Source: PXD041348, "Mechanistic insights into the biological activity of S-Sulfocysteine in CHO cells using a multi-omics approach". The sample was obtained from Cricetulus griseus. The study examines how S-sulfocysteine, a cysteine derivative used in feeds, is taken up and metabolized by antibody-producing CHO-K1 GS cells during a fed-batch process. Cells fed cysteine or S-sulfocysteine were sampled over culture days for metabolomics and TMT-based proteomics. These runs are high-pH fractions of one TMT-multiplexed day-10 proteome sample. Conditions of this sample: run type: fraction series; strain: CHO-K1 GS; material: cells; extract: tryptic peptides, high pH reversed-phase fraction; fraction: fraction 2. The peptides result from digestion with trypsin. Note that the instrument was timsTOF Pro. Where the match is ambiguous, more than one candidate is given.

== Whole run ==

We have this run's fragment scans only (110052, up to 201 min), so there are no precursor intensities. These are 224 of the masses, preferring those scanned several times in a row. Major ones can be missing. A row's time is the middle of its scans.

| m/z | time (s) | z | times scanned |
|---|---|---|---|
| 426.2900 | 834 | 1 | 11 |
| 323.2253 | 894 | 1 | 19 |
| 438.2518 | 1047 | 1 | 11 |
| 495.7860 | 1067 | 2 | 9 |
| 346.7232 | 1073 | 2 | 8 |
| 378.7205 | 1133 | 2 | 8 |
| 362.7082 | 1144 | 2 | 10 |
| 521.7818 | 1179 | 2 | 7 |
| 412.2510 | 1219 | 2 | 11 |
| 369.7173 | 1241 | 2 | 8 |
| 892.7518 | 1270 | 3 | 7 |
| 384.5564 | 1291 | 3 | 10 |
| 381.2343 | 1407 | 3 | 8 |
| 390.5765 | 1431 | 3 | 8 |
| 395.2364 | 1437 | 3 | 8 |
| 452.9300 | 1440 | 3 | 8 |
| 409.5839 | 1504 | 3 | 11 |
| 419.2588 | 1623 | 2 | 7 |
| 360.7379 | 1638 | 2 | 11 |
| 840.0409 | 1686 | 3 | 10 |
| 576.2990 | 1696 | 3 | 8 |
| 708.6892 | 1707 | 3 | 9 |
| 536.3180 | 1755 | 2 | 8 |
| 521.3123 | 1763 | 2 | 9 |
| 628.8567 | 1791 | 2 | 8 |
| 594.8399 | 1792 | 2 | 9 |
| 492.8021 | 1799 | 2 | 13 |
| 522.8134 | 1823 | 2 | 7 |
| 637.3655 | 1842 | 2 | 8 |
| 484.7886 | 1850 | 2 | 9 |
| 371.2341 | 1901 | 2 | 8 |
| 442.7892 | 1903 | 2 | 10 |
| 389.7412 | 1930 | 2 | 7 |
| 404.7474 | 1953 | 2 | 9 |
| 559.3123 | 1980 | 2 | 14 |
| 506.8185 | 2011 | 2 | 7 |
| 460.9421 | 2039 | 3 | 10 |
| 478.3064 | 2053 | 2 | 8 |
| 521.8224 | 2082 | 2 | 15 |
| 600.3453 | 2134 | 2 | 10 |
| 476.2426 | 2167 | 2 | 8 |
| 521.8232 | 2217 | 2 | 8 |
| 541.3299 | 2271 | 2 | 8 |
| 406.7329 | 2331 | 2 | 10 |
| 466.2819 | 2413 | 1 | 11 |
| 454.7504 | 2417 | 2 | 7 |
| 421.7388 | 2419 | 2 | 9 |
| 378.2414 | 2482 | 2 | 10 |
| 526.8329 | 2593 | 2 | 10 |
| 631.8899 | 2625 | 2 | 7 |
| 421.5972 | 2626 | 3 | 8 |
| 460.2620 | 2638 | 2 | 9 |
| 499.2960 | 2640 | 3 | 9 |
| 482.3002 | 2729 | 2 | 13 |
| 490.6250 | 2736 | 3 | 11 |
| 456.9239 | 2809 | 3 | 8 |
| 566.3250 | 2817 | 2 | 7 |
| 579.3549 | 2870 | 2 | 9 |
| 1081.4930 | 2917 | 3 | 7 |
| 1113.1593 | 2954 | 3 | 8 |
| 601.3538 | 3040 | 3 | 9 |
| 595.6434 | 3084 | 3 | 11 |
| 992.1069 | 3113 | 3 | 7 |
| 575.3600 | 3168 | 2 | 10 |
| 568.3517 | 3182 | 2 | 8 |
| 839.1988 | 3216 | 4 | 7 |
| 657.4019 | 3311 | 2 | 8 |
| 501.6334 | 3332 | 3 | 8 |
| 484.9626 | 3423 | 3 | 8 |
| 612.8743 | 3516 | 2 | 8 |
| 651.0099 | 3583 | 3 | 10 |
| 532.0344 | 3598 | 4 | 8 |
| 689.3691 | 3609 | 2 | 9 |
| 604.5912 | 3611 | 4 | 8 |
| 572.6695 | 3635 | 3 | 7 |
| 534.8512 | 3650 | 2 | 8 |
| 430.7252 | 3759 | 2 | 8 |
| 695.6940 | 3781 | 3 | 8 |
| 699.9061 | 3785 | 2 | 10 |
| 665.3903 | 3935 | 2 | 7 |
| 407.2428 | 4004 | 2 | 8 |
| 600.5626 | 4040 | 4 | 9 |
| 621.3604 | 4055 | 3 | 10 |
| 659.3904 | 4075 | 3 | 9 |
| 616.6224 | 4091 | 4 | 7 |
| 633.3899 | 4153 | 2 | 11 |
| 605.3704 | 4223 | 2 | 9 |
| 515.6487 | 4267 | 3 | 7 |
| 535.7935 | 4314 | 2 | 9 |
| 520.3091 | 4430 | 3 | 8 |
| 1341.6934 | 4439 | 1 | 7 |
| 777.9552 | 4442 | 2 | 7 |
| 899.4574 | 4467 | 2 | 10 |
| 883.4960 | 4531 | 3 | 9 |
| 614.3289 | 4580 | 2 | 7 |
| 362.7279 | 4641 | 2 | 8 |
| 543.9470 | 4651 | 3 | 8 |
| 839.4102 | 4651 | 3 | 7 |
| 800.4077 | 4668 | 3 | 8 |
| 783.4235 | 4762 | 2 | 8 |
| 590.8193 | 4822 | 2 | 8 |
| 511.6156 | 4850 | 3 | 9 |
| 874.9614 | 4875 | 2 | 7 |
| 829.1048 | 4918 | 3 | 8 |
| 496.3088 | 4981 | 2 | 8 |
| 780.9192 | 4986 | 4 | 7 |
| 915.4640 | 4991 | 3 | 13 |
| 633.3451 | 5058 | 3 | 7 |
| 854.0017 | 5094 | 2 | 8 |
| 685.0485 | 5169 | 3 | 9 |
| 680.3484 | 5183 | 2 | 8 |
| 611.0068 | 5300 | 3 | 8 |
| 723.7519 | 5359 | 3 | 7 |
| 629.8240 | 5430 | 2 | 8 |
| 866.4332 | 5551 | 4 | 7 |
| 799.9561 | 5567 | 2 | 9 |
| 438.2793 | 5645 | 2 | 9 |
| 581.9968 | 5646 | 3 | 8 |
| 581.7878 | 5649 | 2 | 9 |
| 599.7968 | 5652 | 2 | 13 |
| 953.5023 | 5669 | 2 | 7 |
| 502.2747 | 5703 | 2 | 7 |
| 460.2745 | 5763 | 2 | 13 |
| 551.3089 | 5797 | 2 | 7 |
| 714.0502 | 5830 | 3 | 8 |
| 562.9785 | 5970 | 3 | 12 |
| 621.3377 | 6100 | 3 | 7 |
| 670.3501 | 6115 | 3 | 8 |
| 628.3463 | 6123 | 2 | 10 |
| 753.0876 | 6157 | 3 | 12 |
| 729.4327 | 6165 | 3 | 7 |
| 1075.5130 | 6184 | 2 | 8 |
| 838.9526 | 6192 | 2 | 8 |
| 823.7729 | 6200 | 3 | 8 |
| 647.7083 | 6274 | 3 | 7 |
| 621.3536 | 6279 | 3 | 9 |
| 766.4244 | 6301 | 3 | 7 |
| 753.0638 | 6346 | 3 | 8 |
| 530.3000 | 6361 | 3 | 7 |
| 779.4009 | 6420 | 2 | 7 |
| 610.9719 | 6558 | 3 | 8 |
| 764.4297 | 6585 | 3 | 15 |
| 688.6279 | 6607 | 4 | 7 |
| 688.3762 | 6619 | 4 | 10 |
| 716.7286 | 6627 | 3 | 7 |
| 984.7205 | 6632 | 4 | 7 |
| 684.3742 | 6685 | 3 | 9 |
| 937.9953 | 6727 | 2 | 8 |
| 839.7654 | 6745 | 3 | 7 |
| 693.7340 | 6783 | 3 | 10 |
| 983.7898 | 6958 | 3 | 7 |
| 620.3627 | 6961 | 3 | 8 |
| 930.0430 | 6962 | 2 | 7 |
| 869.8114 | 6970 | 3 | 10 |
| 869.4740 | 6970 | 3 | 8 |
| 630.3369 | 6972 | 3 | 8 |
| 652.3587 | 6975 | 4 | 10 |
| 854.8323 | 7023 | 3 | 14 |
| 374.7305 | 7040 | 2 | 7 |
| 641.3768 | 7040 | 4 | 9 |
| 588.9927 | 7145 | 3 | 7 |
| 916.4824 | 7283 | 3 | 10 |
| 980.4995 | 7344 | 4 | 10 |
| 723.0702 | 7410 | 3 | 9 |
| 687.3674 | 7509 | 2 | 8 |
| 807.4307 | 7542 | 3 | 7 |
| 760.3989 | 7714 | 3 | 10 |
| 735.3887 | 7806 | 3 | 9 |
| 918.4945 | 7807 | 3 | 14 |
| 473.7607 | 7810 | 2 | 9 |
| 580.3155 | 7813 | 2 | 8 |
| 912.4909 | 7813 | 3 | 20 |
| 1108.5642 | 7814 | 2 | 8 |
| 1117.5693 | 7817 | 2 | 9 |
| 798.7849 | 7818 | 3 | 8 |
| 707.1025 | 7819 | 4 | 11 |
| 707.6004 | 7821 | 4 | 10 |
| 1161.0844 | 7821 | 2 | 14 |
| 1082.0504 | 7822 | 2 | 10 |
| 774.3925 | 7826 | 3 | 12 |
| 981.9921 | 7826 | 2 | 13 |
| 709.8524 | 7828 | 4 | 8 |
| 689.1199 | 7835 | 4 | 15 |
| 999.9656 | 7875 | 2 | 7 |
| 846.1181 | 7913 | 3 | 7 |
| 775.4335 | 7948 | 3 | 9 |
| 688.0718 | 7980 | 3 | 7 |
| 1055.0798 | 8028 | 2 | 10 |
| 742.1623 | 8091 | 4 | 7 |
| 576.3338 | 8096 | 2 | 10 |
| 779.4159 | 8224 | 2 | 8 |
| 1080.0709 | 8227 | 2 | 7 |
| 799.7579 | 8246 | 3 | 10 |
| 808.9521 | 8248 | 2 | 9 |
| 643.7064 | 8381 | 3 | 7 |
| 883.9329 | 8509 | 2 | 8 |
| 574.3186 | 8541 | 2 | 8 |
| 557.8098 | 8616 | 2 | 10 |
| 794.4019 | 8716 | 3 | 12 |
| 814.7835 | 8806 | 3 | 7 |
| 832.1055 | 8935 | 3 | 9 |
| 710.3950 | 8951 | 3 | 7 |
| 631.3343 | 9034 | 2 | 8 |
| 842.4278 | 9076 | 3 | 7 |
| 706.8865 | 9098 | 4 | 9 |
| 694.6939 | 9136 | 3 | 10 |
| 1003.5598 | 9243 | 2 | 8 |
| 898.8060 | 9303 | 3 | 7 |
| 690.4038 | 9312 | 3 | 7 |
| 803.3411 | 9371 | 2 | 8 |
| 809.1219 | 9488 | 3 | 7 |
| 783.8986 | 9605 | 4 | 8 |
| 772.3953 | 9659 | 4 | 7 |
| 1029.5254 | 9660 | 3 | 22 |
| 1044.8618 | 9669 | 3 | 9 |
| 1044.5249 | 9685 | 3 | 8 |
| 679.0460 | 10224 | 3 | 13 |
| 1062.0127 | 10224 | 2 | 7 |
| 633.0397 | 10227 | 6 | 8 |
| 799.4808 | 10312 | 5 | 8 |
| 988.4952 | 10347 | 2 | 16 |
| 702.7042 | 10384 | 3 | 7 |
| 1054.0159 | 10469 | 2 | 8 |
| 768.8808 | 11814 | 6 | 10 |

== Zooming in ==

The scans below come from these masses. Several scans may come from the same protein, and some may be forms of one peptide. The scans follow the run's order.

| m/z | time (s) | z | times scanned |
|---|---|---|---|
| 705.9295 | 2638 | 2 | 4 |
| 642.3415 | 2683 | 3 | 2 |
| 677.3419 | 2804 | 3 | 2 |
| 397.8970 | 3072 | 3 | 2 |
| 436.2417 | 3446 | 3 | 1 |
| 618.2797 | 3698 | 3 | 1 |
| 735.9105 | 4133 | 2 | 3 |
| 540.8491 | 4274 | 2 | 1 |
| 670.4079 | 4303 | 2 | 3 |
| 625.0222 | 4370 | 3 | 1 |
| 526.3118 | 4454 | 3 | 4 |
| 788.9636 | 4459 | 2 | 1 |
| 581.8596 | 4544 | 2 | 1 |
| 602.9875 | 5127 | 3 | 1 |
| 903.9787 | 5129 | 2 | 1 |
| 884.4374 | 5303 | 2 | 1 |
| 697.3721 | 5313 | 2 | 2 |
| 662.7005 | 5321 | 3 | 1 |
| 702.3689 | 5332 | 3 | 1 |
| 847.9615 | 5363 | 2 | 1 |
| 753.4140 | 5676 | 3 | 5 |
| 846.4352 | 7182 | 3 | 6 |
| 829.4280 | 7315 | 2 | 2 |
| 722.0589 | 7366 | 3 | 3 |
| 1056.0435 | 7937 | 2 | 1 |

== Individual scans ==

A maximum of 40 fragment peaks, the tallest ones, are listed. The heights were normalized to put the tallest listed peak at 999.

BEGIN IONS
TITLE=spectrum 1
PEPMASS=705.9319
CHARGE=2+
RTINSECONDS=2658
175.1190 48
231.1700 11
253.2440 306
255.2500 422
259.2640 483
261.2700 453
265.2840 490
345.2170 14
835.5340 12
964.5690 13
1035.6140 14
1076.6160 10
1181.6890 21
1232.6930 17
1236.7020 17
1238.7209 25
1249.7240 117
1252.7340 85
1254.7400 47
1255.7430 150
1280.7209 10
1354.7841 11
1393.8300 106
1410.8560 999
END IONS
Putative IDs:
1) [TMTpro]-AAEEVK[TMTpro]R	high, 90%
Protein: Myelin protein P0 (I79_014394, G3HTZ1)
Annotation: 175.1190 = y_1 | 835.5340 = y_4 | 964.5690 = y_5 | 1035.6140 = y_6 | 1410.8560 = p

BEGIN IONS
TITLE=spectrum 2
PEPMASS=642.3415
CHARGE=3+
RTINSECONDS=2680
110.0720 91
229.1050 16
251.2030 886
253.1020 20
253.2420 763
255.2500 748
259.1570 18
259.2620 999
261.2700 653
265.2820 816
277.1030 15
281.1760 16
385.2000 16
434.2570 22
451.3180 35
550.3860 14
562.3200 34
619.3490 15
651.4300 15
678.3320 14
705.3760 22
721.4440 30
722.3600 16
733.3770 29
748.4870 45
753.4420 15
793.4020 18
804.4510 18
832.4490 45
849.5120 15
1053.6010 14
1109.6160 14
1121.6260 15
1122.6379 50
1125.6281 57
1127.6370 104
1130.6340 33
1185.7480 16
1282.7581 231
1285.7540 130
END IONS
Putative IDs:
1) [TMTpro]-DNSTAC[Carbamidomethyl]SHPVTK[TMTpro]	high, 90%
Protein: Zinc finger CCCH domain-containing protein 7A isoform X1 (Zc3h7a, A0A9J7GAP7)
Annotation: 451.3180 = y_1 | 651.4300 = y_3 | 748.4870 = y_4 | 722.3600 = b_4 | 793.4020 = b_5 | 110.0720 = imm. H

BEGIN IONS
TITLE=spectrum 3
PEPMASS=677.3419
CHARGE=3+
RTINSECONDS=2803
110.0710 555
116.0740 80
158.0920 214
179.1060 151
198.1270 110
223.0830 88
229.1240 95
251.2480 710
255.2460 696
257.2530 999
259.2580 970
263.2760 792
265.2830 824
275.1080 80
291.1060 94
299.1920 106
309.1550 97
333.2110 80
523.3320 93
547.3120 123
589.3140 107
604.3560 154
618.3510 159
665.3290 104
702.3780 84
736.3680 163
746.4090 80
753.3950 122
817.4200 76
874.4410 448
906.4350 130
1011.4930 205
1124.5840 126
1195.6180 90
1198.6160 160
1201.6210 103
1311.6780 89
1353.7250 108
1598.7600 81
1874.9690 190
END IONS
Putative IDs:
1) [TMTpro]-QNAQC[Carbamidomethyl]LHGDIAQSQR	very high, 99%
Protein: ATP-dependent RNA helicase DDX50 (Ddx50, A0A8C2MQ86)
Annotation: 589.3140 = y_5 | 702.3780 = y_6 | 817.4200 = y_7 | 874.4410 = y_8 | 1011.4930 = y_9 | 1124.5840 = y_10 | 547.3120 = b_2 | 618.3510 = b_3 | 746.4090 = b_4 | 906.4350 = b_5 | 158.0920 = y_1-NH3 | 1195.6180 = b_8-H2O | 110.0710 = imm. H

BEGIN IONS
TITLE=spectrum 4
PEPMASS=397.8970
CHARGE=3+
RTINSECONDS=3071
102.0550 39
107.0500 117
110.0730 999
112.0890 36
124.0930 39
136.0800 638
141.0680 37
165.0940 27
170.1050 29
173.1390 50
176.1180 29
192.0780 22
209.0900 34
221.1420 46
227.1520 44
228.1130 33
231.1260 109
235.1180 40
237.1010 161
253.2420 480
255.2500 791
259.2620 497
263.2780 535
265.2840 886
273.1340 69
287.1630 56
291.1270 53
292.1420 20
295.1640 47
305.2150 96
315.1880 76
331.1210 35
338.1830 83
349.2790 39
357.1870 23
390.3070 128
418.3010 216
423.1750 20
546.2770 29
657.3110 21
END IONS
Putative IDs: no confident match

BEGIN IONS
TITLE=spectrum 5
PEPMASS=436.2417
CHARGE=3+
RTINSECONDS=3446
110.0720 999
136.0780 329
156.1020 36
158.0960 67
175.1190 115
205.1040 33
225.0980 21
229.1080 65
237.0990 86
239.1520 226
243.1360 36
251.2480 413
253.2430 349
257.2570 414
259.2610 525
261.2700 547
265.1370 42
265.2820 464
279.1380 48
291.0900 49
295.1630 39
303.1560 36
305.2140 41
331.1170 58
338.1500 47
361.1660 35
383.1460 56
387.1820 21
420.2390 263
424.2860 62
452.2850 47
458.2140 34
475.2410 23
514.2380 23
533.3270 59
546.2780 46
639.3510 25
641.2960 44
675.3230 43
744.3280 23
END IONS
Putative IDs:
1) [TMTpro]-DIVEAHYR	very high, 99%
Protein: Glutamine synthetase (Glul, A0A9J7JS16)
Annotation: 175.1190 = y_1 | 475.2410 = y_3 | 546.2780 = y_4 | 675.3230 = y_5 | 420.2390 = b_1 | 533.3270 = b_2 | 458.2140 = y_3-NH3 | 110.0720 = imm. H | 136.0780 = imm. Y | 305.2140 = whole tag

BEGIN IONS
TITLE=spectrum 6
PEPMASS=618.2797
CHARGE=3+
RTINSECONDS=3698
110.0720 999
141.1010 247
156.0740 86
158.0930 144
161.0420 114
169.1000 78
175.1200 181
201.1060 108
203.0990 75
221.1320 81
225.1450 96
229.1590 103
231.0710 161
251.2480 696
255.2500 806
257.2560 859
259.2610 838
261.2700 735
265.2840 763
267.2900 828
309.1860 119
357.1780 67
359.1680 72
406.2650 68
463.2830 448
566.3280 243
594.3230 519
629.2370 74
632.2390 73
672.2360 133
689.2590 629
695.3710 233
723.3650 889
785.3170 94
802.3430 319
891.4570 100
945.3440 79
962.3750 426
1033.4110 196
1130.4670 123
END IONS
Putative IDs:
1) [TMTpro]-TGMEPAC[Carbamidomethyl]LGC[Carbamidomethyl]C[Carbamidomethyl]HR	very high, 99%
Protein: single-stranded DNA cytosine deaminase (Apobec3b, G3I2J2)
Annotation: 175.1200 = y_1 | 632.2390 = y_4 | 689.2590 = y_5 | 802.3430 = y_6 | 962.3750 = y_7 | 1033.4110 = y_8 | 1130.4670 = y_9 | 406.2650 = b_1 | 463.2830 = b_2 | 594.3230 = b_3 | 723.3650 = b_4 | 891.4570 = b_6 | 158.0930 = y_1-NH3 | 672.2360 = y_5-NH3 | 785.3170 = y_6-NH3 | 945.3440 = y_7-NH3 | 566.3280 = a_3 | 695.3710 = a_4 | 110.0720 = imm. H

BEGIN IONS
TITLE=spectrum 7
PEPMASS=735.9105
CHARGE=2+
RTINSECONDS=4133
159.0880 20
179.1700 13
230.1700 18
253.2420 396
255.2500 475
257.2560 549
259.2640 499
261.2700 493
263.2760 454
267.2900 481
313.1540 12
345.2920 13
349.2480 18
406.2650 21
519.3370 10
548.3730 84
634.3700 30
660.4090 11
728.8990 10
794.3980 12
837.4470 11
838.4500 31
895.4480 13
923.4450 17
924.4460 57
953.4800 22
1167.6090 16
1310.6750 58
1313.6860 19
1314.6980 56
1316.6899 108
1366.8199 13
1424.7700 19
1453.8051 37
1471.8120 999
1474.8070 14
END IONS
Putative IDs:
1) [TMTpro]-TLDC[Carbamidomethyl]EPK[TMTpro]	high, 90%
Protein: Glutamine synthetase (Glul, A0A9J7JS16)
Annotation: 548.3730 = y_2 | 837.4470 = y_4 | 406.2650 = b_1 | 519.3370 = b_2 | 634.3700 = b_3 | 794.3980 = b_4 | 923.4450 = b_5 | 895.4480 = a_5

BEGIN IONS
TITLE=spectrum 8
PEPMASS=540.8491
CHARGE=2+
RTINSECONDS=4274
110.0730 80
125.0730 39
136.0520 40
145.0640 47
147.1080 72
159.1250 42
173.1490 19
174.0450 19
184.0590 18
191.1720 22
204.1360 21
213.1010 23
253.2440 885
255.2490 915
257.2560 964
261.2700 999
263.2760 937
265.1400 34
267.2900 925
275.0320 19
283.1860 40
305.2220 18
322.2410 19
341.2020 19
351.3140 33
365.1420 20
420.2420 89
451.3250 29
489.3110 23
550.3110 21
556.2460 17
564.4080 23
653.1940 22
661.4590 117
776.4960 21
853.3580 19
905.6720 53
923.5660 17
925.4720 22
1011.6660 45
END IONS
Putative IDs: unknown

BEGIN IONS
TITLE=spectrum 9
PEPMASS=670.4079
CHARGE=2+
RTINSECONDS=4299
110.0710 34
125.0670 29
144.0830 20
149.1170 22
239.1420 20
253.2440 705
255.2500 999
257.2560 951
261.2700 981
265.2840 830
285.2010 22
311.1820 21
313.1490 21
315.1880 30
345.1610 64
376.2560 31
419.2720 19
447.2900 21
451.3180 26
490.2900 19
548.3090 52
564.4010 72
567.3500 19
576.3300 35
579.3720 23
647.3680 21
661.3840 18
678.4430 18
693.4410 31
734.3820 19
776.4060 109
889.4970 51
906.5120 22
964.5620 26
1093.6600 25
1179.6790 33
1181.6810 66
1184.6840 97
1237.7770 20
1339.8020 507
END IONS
Putative IDs:
1) [TMTpro]-AAEAELK[TMTpro]	moderate, 70%
2) something unlisted	very low, 30%
Protein: Intraflagellar transport protein 56 (Ift56, A0A8C2LB25), if the peptide is right
Annotation: 451.3180 = y_1 | 564.4010 = y_2 | 693.4410 = y_3 | 964.5620 = y_6 | 376.2560 = b_1 | 447.2900 = b_2 | 576.3300 = b_3 | 647.3680 = b_4 | 776.4060 = b_5 | 889.4970 = b_6 | 1339.8020 = p

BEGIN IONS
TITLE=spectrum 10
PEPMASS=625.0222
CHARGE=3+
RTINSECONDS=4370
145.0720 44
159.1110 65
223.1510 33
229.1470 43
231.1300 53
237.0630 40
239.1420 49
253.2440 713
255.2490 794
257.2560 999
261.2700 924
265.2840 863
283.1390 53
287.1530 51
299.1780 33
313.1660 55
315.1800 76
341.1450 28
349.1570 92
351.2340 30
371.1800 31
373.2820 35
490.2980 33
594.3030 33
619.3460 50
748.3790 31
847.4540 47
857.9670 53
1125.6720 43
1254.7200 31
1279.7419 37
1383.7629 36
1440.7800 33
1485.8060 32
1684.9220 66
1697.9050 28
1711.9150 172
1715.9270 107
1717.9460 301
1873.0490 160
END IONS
Putative IDs:
1) [TMTpro]-SSDK[TMTpro]VEETLTR	high, 90%
Protein: ATP-dependent RNA helicase DDX50 (Ddx50, A0A8C2MQ86)
Annotation: 490.2980 = y_4 | 619.3460 = y_5 | 748.3790 = y_6 | 847.4540 = y_7 | 1279.7419 = y_8 | 594.3030 = b_3 | 1125.6720 = b_5 | 1254.7200 = b_6 | 1383.7629 = b_7 | 1873.0490 = p

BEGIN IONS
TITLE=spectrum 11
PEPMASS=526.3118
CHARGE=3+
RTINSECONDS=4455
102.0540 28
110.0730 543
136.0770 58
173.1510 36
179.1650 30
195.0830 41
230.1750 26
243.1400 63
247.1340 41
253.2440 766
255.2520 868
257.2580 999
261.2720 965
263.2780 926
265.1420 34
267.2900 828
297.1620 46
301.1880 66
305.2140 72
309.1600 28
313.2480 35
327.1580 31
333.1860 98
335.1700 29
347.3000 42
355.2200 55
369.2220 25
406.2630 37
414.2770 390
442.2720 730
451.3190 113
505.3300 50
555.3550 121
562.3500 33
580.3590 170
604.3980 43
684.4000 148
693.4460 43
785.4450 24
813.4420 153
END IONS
Putative IDs:
1) [TMTpro]-HIEEAIEK[TMTpro]	very high, 99%
Protein: Glutamine synthetase (Glul, A0A9J7JS16)
Annotation: 451.3190 = y_1 | 580.3590 = y_2 | 693.4460 = y_3 | 442.2720 = b_1 | 555.3550 = b_2 | 684.4000 = b_3 | 813.4420 = b_4 | 562.3500 = y_2-H2O | 414.2770 = a_1 | 785.4450 = a_4 | 102.0540 = imm. E | 110.0730 = imm. H | 305.2140 = whole tag

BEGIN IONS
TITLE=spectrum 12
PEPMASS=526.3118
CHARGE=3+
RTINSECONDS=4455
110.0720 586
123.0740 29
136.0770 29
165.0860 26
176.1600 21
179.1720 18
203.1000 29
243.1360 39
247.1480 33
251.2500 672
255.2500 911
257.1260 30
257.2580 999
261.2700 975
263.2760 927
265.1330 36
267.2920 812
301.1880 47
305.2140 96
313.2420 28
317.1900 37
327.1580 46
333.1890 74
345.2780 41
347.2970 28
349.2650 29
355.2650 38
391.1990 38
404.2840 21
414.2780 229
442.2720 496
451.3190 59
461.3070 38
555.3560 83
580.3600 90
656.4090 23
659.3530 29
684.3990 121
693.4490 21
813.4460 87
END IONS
The same precursor as scan 11 and at about the same time. The peaks in common include that scan's b_1, b_2, b_3, b_4, y_1, y_2 and y_3.
Putative IDs:
1) [TMTpro]-HIEEAIEK[TMTpro]	very high, 99%
Protein: Glutamine synthetase (Glul, A0A9J7JS16)
Annotation: 451.3190 = y_1 | 580.3600 = y_2 | 693.4490 = y_3 | 442.2720 = b_1 | 555.3560 = b_2 | 684.3990 = b_3 | 813.4460 = b_4 | 414.2780 = a_1 | 656.4090 = a_3 | 110.0720 = imm. H | 305.2140 = whole tag

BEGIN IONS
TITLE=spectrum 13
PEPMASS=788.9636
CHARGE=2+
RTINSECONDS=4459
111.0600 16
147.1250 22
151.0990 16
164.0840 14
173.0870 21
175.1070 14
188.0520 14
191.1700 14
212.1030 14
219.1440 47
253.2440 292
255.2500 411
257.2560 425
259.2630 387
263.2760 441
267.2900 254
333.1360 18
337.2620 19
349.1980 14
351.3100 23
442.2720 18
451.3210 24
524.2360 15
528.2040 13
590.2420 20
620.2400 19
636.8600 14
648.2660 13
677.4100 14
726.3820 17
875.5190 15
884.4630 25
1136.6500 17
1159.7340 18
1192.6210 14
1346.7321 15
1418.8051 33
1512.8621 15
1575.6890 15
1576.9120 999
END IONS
Putative IDs:
1) [TMTpro]-HIEEAIEK[TMTpro]	high, 90%
Protein: Glutamine synthetase (Glul, A0A9J7JS16)
Annotation: 451.3210 = y_1 | 442.2720 = b_1 | 884.4630 = b_5 | 875.5190 = y_5-H2O | 1576.9120 = p

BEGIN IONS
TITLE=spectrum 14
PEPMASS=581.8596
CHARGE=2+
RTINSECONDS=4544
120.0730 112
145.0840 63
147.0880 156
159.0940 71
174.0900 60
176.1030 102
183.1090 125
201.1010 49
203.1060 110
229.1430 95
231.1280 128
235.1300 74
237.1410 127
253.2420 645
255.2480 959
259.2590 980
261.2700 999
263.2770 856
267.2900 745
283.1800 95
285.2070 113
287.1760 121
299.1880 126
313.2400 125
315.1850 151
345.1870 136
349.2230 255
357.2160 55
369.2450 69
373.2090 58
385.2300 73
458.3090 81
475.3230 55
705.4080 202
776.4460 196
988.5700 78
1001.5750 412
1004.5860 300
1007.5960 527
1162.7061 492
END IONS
Putative IDs:
1) [TMTpro]-AVTEAIVR	low, 50%
2) something unlisted	low, 50%
Protein: Glutamine synthetase (Glul, A0A9J7JS16), if the peptide is right
Annotation: 458.3090 = y_4 | 475.3230 = b_2 | 705.4080 = b_4 | 776.4460 = b_5 | 385.2300 = y_7-H2O++ | 1162.7061 = p

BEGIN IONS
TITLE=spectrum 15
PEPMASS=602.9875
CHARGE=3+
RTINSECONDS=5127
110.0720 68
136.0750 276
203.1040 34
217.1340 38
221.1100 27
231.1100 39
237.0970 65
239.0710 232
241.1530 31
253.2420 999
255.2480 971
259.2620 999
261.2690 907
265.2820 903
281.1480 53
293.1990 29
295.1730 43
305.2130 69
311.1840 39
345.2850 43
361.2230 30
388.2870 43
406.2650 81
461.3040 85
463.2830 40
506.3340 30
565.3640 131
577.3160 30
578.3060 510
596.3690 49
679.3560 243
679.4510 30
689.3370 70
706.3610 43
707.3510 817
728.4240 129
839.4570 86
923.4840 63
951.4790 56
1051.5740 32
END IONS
Putative IDs:
1) [TMTpro]-TGDEPFQYK[TMTpro]N	very high, 99%
Protein: Glutamine synthetase (Glul, A0A9J7JS16)
Annotation: 565.3640 = y_2 | 728.4240 = y_3 | 406.2650 = b_1 | 463.2830 = b_2 | 578.3060 = b_3 | 707.3510 = b_4 | 951.4790 = b_6 | 839.4570 = y_4-NH3 | 689.3370 = b_4-H2O | 679.3560 = a_4 | 923.4840 = a_6 | 136.0750 = imm. Y | 305.2130 = whole tag

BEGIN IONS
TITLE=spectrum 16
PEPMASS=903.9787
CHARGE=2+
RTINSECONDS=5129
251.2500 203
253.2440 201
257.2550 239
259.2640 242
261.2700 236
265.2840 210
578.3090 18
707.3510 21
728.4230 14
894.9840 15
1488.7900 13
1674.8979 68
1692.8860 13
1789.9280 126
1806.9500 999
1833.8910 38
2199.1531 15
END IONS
The same neutral mass as scan 15, at another charge and at about the same time. The peaks in common include scan 15's b_3, b_4 and y_3.
Putative IDs:
1) [TMTpro]-TGDEPFQYK[TMTpro]N	high, 90%
Protein: Glutamine synthetase (Glul, A0A9J7JS16)
Annotation: 728.4230 = y_3 | 578.3090 = b_3 | 707.3510 = b_4 | 1674.8979 = b_9 | 894.9840 = p-H2O++ | 1806.9500 = p

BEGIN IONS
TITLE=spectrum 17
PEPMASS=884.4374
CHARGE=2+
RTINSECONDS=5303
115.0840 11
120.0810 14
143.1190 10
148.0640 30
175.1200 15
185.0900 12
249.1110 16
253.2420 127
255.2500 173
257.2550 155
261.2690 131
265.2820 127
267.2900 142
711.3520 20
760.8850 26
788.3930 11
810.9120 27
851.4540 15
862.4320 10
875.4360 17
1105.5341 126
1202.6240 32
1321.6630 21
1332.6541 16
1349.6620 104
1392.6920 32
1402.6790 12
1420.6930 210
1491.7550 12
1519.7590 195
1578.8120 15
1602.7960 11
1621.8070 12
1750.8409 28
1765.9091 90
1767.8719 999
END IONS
Putative IDs:
1) [TMTpro]-RPSANC[Carbamidomethyl]DPFAVTE	moderate, 75%
2) something unlisted	very low, 25%
Protein: Glutamine synthetase (Glul, A0A9J7JS16), if the peptide is right
Annotation: 249.1110 = y_2 | 1105.5341 = b_7 | 1349.6620 = b_9 | 1420.6930 = b_10 | 1519.7590 = b_11 | 810.9120 = b_12++ | 1332.6541 = b_9-NH3 | 1402.6790 = b_10-H2O | 1602.7960 = b_12-H2O | 1321.6630 = a_9 | 1392.6920 = a_10 | 875.4360 = p-H2O++ | 1767.8719 = p | 120.0810 = imm. F

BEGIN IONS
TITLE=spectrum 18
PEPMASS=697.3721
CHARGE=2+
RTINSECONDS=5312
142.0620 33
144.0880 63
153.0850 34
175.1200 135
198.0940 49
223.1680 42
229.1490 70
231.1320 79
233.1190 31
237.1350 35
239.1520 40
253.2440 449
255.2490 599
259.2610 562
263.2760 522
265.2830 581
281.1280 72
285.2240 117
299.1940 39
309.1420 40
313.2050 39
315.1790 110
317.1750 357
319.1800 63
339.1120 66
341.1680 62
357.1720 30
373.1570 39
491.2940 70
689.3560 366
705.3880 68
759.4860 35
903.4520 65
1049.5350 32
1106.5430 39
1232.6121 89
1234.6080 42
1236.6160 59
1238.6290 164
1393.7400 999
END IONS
Putative IDs:
1) [TMTpro]-WVDGTGEGLR	moderate, 80%
2) something unlisted	very low, 20%
Protein: Glutamine synthetase (Glul, A0A9J7JS16), if the peptide is right
Annotation: 175.1200 = y_1 | 689.3560 = y_7 | 903.4520 = y_9 | 491.2940 = b_1 | 705.3880 = b_3 | 1106.5430 = b_8 | 1393.7400 = p

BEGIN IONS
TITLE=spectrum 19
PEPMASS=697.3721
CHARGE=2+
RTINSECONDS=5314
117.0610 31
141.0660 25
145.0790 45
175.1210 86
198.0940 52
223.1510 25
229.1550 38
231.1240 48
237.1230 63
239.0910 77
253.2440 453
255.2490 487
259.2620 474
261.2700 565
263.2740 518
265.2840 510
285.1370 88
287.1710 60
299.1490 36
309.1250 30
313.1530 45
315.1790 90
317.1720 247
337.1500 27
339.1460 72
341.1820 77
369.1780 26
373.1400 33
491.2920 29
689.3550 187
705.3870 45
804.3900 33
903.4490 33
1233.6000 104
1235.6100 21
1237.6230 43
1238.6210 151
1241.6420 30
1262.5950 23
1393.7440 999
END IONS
Putative IDs:
1) [TMTpro]-WVDGTGEGLR	moderate, 70%
2) something unlisted	very low, 30%
Protein: Glutamine synthetase (Glul, A0A9J7JS16), if the peptide is right
Annotation: 175.1210 = y_1 | 689.3550 = y_7 | 903.4490 = y_9 | 491.2920 = b_1 | 705.3870 = b_3 | 1393.7440 = p

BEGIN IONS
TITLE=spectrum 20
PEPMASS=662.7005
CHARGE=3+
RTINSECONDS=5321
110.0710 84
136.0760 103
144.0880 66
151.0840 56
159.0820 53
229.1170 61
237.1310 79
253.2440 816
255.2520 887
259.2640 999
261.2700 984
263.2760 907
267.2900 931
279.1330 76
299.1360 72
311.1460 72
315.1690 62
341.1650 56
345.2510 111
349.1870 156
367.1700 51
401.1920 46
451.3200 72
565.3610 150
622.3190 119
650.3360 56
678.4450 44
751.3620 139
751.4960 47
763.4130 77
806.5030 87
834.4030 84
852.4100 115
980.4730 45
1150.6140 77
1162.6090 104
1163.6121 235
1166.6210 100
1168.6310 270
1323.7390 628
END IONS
Putative IDs:
1) [TMTpro]-GMEETQTVQLNK[TMTpro]	high, 90%
Protein: Vacuolar protein sorting 37B (Vps37b, A0A8C2LRA7)
Annotation: 451.3200 = y_1 | 565.3610 = y_2 | 678.4450 = y_3 | 806.5030 = y_4 | 622.3190 = b_3 | 751.3620 = b_4 | 852.4100 = b_5 | 980.4730 = b_6 | 834.4030 = b_5-H2O

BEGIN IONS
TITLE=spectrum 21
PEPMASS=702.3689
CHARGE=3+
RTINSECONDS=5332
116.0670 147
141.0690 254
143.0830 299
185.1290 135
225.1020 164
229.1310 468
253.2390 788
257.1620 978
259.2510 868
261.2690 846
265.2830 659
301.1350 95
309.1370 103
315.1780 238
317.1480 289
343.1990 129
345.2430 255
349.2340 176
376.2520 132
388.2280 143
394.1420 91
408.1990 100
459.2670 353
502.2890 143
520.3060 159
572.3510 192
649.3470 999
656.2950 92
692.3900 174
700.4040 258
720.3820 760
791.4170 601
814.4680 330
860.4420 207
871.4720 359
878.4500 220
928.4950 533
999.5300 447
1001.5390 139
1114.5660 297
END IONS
Putative IDs:
1) [TMTpro]-AGSEAASLDAGGNQLAAAAR	very high, 99%
Protein: Peptide chain release factor 1-like, mitochondrial (Mtrf1l, G3GU28)
Annotation: 388.2280 = y_4 | 459.2670 = y_5 | 572.3510 = y_6 | 700.4040 = y_7 | 871.4720 = y_9 | 928.4950 = y_10 | 999.5300 = y_11 | 1114.5660 = y_12 | 376.2520 = b_1 | 520.3060 = b_3 | 649.3470 = b_4 | 720.3820 = b_5 | 791.4170 = b_6 | 878.4500 = b_7 | 229.1310 = y_2-NH3 | 502.2890 = b_3-H2O | 860.4420 = b_7-H2O | 692.3900 = a_5 | 143.0830 = AA internal | 185.1290 = LA internal | 343.1990 = AASL internal

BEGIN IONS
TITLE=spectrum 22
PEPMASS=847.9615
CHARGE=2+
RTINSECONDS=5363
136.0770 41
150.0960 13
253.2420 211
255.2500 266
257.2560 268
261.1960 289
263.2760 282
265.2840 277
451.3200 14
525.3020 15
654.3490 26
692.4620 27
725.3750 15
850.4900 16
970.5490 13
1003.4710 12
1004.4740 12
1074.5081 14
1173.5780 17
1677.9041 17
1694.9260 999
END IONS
Putative IDs:
1) [TMTpro]-YGEAYDAVAK[TMTpro]	high, 90%
Protein: Zinc finger CCCH domain-containing protein 7A isoform X1 (Zc3h7a, A0A9J7GAP7)
Annotation: 451.3200 = y_1 | 692.4620 = y_4 | 970.5490 = y_6 | 525.3020 = b_2 | 654.3490 = b_3 | 725.3750 = b_4 | 1003.4710 = b_6 | 1074.5081 = b_7 | 1173.5780 = b_8 | 1694.9260 = p | 136.0770 = imm. Y | 1004.4740 = b_6 M+1

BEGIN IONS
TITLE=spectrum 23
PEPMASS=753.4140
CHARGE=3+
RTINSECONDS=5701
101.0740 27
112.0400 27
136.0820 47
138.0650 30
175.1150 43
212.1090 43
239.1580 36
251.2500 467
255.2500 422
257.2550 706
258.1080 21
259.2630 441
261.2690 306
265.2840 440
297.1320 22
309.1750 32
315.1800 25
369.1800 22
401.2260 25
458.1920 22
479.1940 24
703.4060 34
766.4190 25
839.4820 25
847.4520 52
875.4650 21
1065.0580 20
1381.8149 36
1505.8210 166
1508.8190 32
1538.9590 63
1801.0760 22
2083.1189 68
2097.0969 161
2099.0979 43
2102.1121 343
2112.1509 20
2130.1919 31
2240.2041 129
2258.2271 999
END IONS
Putative IDs:
1) [Acetyl]-SQAEFDK[TMTpro]AAEEVK[TMTpro]R	low, 60%
2) something unlisted	low, 40%
Protein: Myelin protein P0 (I79_014394, G3HTZ1), if the peptide is right
Annotation: 1538.9590 = y_8 | 1801.0760 = y_10 | 258.1080 = b_2 | 458.1920 = b_4 | 2112.1509 = y_13-NH3 | 2258.2271 = p

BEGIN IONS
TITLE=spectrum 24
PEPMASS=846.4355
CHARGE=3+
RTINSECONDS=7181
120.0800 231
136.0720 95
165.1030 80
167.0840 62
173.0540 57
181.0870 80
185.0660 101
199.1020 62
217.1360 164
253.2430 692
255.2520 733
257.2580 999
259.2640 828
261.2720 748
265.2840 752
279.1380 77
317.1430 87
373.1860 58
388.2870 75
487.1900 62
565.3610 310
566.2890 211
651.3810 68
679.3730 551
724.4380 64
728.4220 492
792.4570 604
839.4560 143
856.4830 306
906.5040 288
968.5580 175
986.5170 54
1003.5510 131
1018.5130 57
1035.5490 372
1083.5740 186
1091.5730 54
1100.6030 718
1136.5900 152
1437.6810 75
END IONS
Compared with scan 15, the neutral mass is about 730.34 Da heavier. The peaks in common include that scan's y_2 and y_3. Shifted by that mass: scan 15's b_1 to 1136.5900 (b_7 here), b_4 to 1437.6810 (b_10 here).
Putative IDs:
1) [TMTpro]-TC[Carbamidomethyl]LLNETGDEPFQYK[TMTpro]N	very high, 98%
Protein: Glutamine synthetase (Glul, A0A9J7JS16)
Annotation: 565.3610 = y_2 | 728.4220 = y_3 | 856.4830 = y_4 | 1003.5510 = y_5 | 1100.6030 = y_6 | 566.2890 = b_2 | 679.3730 = b_3 | 792.4570 = b_4 | 906.5040 = b_5 | 1035.5490 = b_6 | 1136.5900 = b_7 | 1437.6810 = b_10 | 839.4560 = y_4-NH3 | 1083.5740 = y_6-NH3 | 1018.5130 = b_6-NH3 | 651.3810 = a_3 | 173.0540 = GD internal | 373.1860 = PFQ internal | 120.0800 = imm. F

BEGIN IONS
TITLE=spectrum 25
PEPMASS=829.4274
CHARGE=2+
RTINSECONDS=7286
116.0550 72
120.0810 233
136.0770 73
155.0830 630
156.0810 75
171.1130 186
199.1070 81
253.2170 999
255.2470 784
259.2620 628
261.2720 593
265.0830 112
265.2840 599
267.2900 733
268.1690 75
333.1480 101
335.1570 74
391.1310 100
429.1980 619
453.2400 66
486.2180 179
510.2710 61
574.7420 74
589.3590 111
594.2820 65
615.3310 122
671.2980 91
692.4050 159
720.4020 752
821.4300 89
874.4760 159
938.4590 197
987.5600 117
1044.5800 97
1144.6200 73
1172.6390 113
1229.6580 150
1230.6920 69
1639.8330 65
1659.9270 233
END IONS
Putative IDs:
1) [TMTpro]-LGGGMPGLGQGPPTD	very high, 99%
Protein: 26S proteasome non-ATPase regulatory subunit 14 (Psmd14, G3I179)
Annotation: 429.1980 = y_4 | 486.2180 = y_5 | 671.2980 = y_7 | 938.4590 = y_10 | 589.3590 = b_4 | 720.4020 = b_5 | 874.4760 = b_7 | 987.5600 = b_8 | 1044.5800 = b_9 | 1172.6390 = b_10 | 1229.6580 = b_11 | 692.4050 = a_5

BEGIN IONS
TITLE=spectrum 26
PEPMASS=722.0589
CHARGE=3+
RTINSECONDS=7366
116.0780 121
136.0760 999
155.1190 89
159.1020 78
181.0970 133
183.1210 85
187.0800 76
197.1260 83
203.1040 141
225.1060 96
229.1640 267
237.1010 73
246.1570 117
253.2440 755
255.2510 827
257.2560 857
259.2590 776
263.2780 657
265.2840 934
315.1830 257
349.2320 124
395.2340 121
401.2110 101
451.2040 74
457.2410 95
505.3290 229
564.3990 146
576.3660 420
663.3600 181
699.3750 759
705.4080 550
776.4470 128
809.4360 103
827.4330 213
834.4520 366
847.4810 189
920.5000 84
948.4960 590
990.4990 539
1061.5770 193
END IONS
Putative IDs:
1) [TMTpro]-SLAEENLLYQPQLDAR	very high, 99%
Protein: Vacuolar protein sorting 37B (Vps37b, A0A8C2LRA7)
Annotation: 246.1570 = y_2 | 181.0970 = y_3++ | 699.3750 = y_6 | 827.4330 = y_7 | 990.4990 = y_8 | 505.3290 = b_2 | 576.3660 = b_3 | 705.4080 = b_4 | 834.4520 = b_5 | 948.4960 = b_6 | 1061.5770 = b_7 | 457.2410 = y_4-NH3 | 920.5000 = a_6 | 136.0760 = imm. Y

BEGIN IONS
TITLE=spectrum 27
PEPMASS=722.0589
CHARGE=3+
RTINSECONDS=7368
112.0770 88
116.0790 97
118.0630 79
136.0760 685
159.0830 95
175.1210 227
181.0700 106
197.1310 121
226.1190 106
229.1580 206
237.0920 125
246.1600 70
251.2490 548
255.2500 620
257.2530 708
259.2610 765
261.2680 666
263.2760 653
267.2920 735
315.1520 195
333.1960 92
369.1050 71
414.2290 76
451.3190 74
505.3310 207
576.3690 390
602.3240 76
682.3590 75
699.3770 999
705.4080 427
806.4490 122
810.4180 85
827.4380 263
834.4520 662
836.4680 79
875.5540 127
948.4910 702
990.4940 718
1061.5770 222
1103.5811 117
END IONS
Same precursor as scan 26 and at about the same time. The peaks in common include that scan's b_4, b_5, b_6, b_7, y_2, y_6, y_7 and y_8.
Putative IDs:
1) [TMTpro]-SLAEENLLYQPQLDAR	very high, 99%
Protein: Vacuolar protein sorting 37B (Vps37b, A0A8C2LRA7)
Annotation: 175.1210 = y_1 | 246.1600 = y_2 | 602.3240 = y_5 | 699.3770 = y_6 | 827.4380 = y_7 | 414.2290 = y_7++ | 990.4940 = y_8 | 1103.5811 = y_9 | 505.3310 = b_2 | 576.3690 = b_3 | 705.4080 = b_4 | 834.4520 = b_5 | 948.4910 = b_6 | 1061.5770 = b_7 | 682.3590 = y_6-NH3 | 810.4180 = y_7-NH3 | 226.1190 = QP internal | 136.0760 = imm. Y

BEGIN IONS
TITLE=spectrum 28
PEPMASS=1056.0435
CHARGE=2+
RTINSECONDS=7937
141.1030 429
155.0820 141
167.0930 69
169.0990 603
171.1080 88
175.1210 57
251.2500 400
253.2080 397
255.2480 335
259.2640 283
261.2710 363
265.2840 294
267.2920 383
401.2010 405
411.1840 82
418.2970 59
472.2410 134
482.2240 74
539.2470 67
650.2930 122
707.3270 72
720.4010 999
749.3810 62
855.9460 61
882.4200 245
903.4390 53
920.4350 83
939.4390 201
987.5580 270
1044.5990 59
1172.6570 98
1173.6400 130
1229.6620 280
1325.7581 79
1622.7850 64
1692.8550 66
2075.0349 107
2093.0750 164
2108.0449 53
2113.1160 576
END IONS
Compared with scan 25, the neutral mass is about 453.23 Da heavier. Recurring here: that scan's b_5, b_8 and b_11. Moved by the same mass: that scan's y_4 to 882.4200 (y_9 here), y_5 to 939.4390 (y_10 here).
Putative IDs:
1) [TMTpro]-LGGGMPGLGQGPPTDAPAVD	high, 90%
Protein: 26S proteasome non-ATPase regulatory subunit 14 (Psmd14, G3I179)
Annotation: 401.2010 = y_4 | 472.2410 = y_5 | 882.4200 = y_9 | 939.4390 = y_10 | 418.2970 = b_1 | 720.4010 = b_5 | 987.5580 = b_8 | 1229.6620 = b_11 | 1692.8550 = b_16-H2O | 411.1840 = PPTD internal | 482.2240 = PPTDA internal

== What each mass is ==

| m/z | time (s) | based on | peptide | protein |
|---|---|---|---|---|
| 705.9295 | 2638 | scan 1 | [TMTpro]-AAEEVK[TMTpro]R | Myelin protein P0 (G3HTZ1) |
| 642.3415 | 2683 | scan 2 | [TMTpro]-DNSTAC[Carbamidomethyl]SHPVTK[TMTpro] | Zc3h7a |
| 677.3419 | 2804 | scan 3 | [TMTpro]-QNAQC[Carbamidomethyl]LHGDIAQSQR | Ddx50 |
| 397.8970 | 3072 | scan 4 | unknown | - |
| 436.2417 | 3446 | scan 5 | [TMTpro]-DIVEAHYR | Glul |
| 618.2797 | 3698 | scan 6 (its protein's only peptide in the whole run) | [TMTpro]-TGMEPAC[Carbamidomethyl]LGC[Carbamidomethyl]C[Carbamidomethyl]HR | Apobec3b (rests on one peptide) |
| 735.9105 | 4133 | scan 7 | [TMTpro]-TLDC[Carbamidomethyl]EPK[TMTpro] | Glul |
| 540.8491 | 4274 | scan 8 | unknown | - |
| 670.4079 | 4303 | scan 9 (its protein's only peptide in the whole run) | [TMTpro]-AAEAELK[TMTpro] (uncertain) | Ift56, if the peptide is right (rests on one peptide) |
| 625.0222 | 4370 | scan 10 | [TMTpro]-SSDK[TMTpro]VEETLTR | Ddx50 |
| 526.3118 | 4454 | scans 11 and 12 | [TMTpro]-HIEEAIEK[TMTpro] | Glul |
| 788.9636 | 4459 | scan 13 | [TMTpro]-HIEEAIEK[TMTpro] | Glul |
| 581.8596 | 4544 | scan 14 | [TMTpro]-AVTEAIVR (only a guess) | Glul, if the peptide is right |
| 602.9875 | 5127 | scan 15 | [TMTpro]-TGDEPFQYK[TMTpro]N | Glul |
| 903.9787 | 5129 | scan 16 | [TMTpro]-TGDEPFQYK[TMTpro]N | Glul |
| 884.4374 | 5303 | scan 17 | [TMTpro]-RPSANC[Carbamidomethyl]DPFAVTE (uncertain) | Glul, if the peptide is right |
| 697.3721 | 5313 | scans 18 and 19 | [TMTpro]-WVDGTGEGLR (uncertain) | Glul, if the peptide is right |
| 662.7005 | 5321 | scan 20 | [TMTpro]-GMEETQTVQLNK[TMTpro] | Vps37b |
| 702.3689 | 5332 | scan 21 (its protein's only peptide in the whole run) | [TMTpro]-AGSEAASLDAGGNQLAAAAR | Mtrf1l (rests on one peptide) |
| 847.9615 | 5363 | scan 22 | [TMTpro]-YGEAYDAVAK[TMTpro] | Zc3h7a |
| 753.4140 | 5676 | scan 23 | [Acetyl]-SQAEFDK[TMTpro]AAEEVK[TMTpro]R (uncertain) | Myelin protein P0 (G3HTZ1), if the peptide is right |
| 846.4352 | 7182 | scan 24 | [TMTpro]-TC[Carbamidomethyl]LLNETGDEPFQYK[TMTpro]N | Glul |
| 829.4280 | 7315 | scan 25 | [TMTpro]-LGGGMPGLGQGPPTD | Psmd14 |
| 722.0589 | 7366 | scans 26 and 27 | [TMTpro]-SLAEENLLYQPQLDAR | Vps37b |
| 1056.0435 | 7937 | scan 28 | [TMTpro]-LGGGMPGLGQGPPTDAPAVD | Psmd14 |

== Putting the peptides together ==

- Scans 2 and 22: 2 peptides of Zinc finger CCCH domain-containing protein 7A isoform X1 (Zc3h7a, A0A9J7GAP7). These scans cover residues 139-148 and 590-601 of its 972 residues.
- Scans 3 and 10: 2 peptides of ATP-dependent RNA helicase DDX50 (Ddx50, A0A8C2MQ86). These scans cover residues 121-131 and 412-426 of its 736 residues.
- Scans 5, 7, 11, 12, 13, 15, 16 and 24: 5 peptides of Glutamine synthetase (Glul, A0A9J7JS16). These scans cover residues 46-52, 174-181, 269-276 and 358-373 of its 373 residues. Scans 14, 17, 18 and 19 may belong here too.
- Scans 20, 26 and 27: 2 peptides of Vacuolar protein sorting 37B (Vps37b, A0A8C2LRA7). These scans cover residues 34-45 and 54-69 of its 285 residues.
- Scans 25 and 28: 2 peptides of 26S proteasome non-ATPase regulatory subunit 14 (Psmd14, G3I179). These scans cover residues 7-26 of its 310 residues.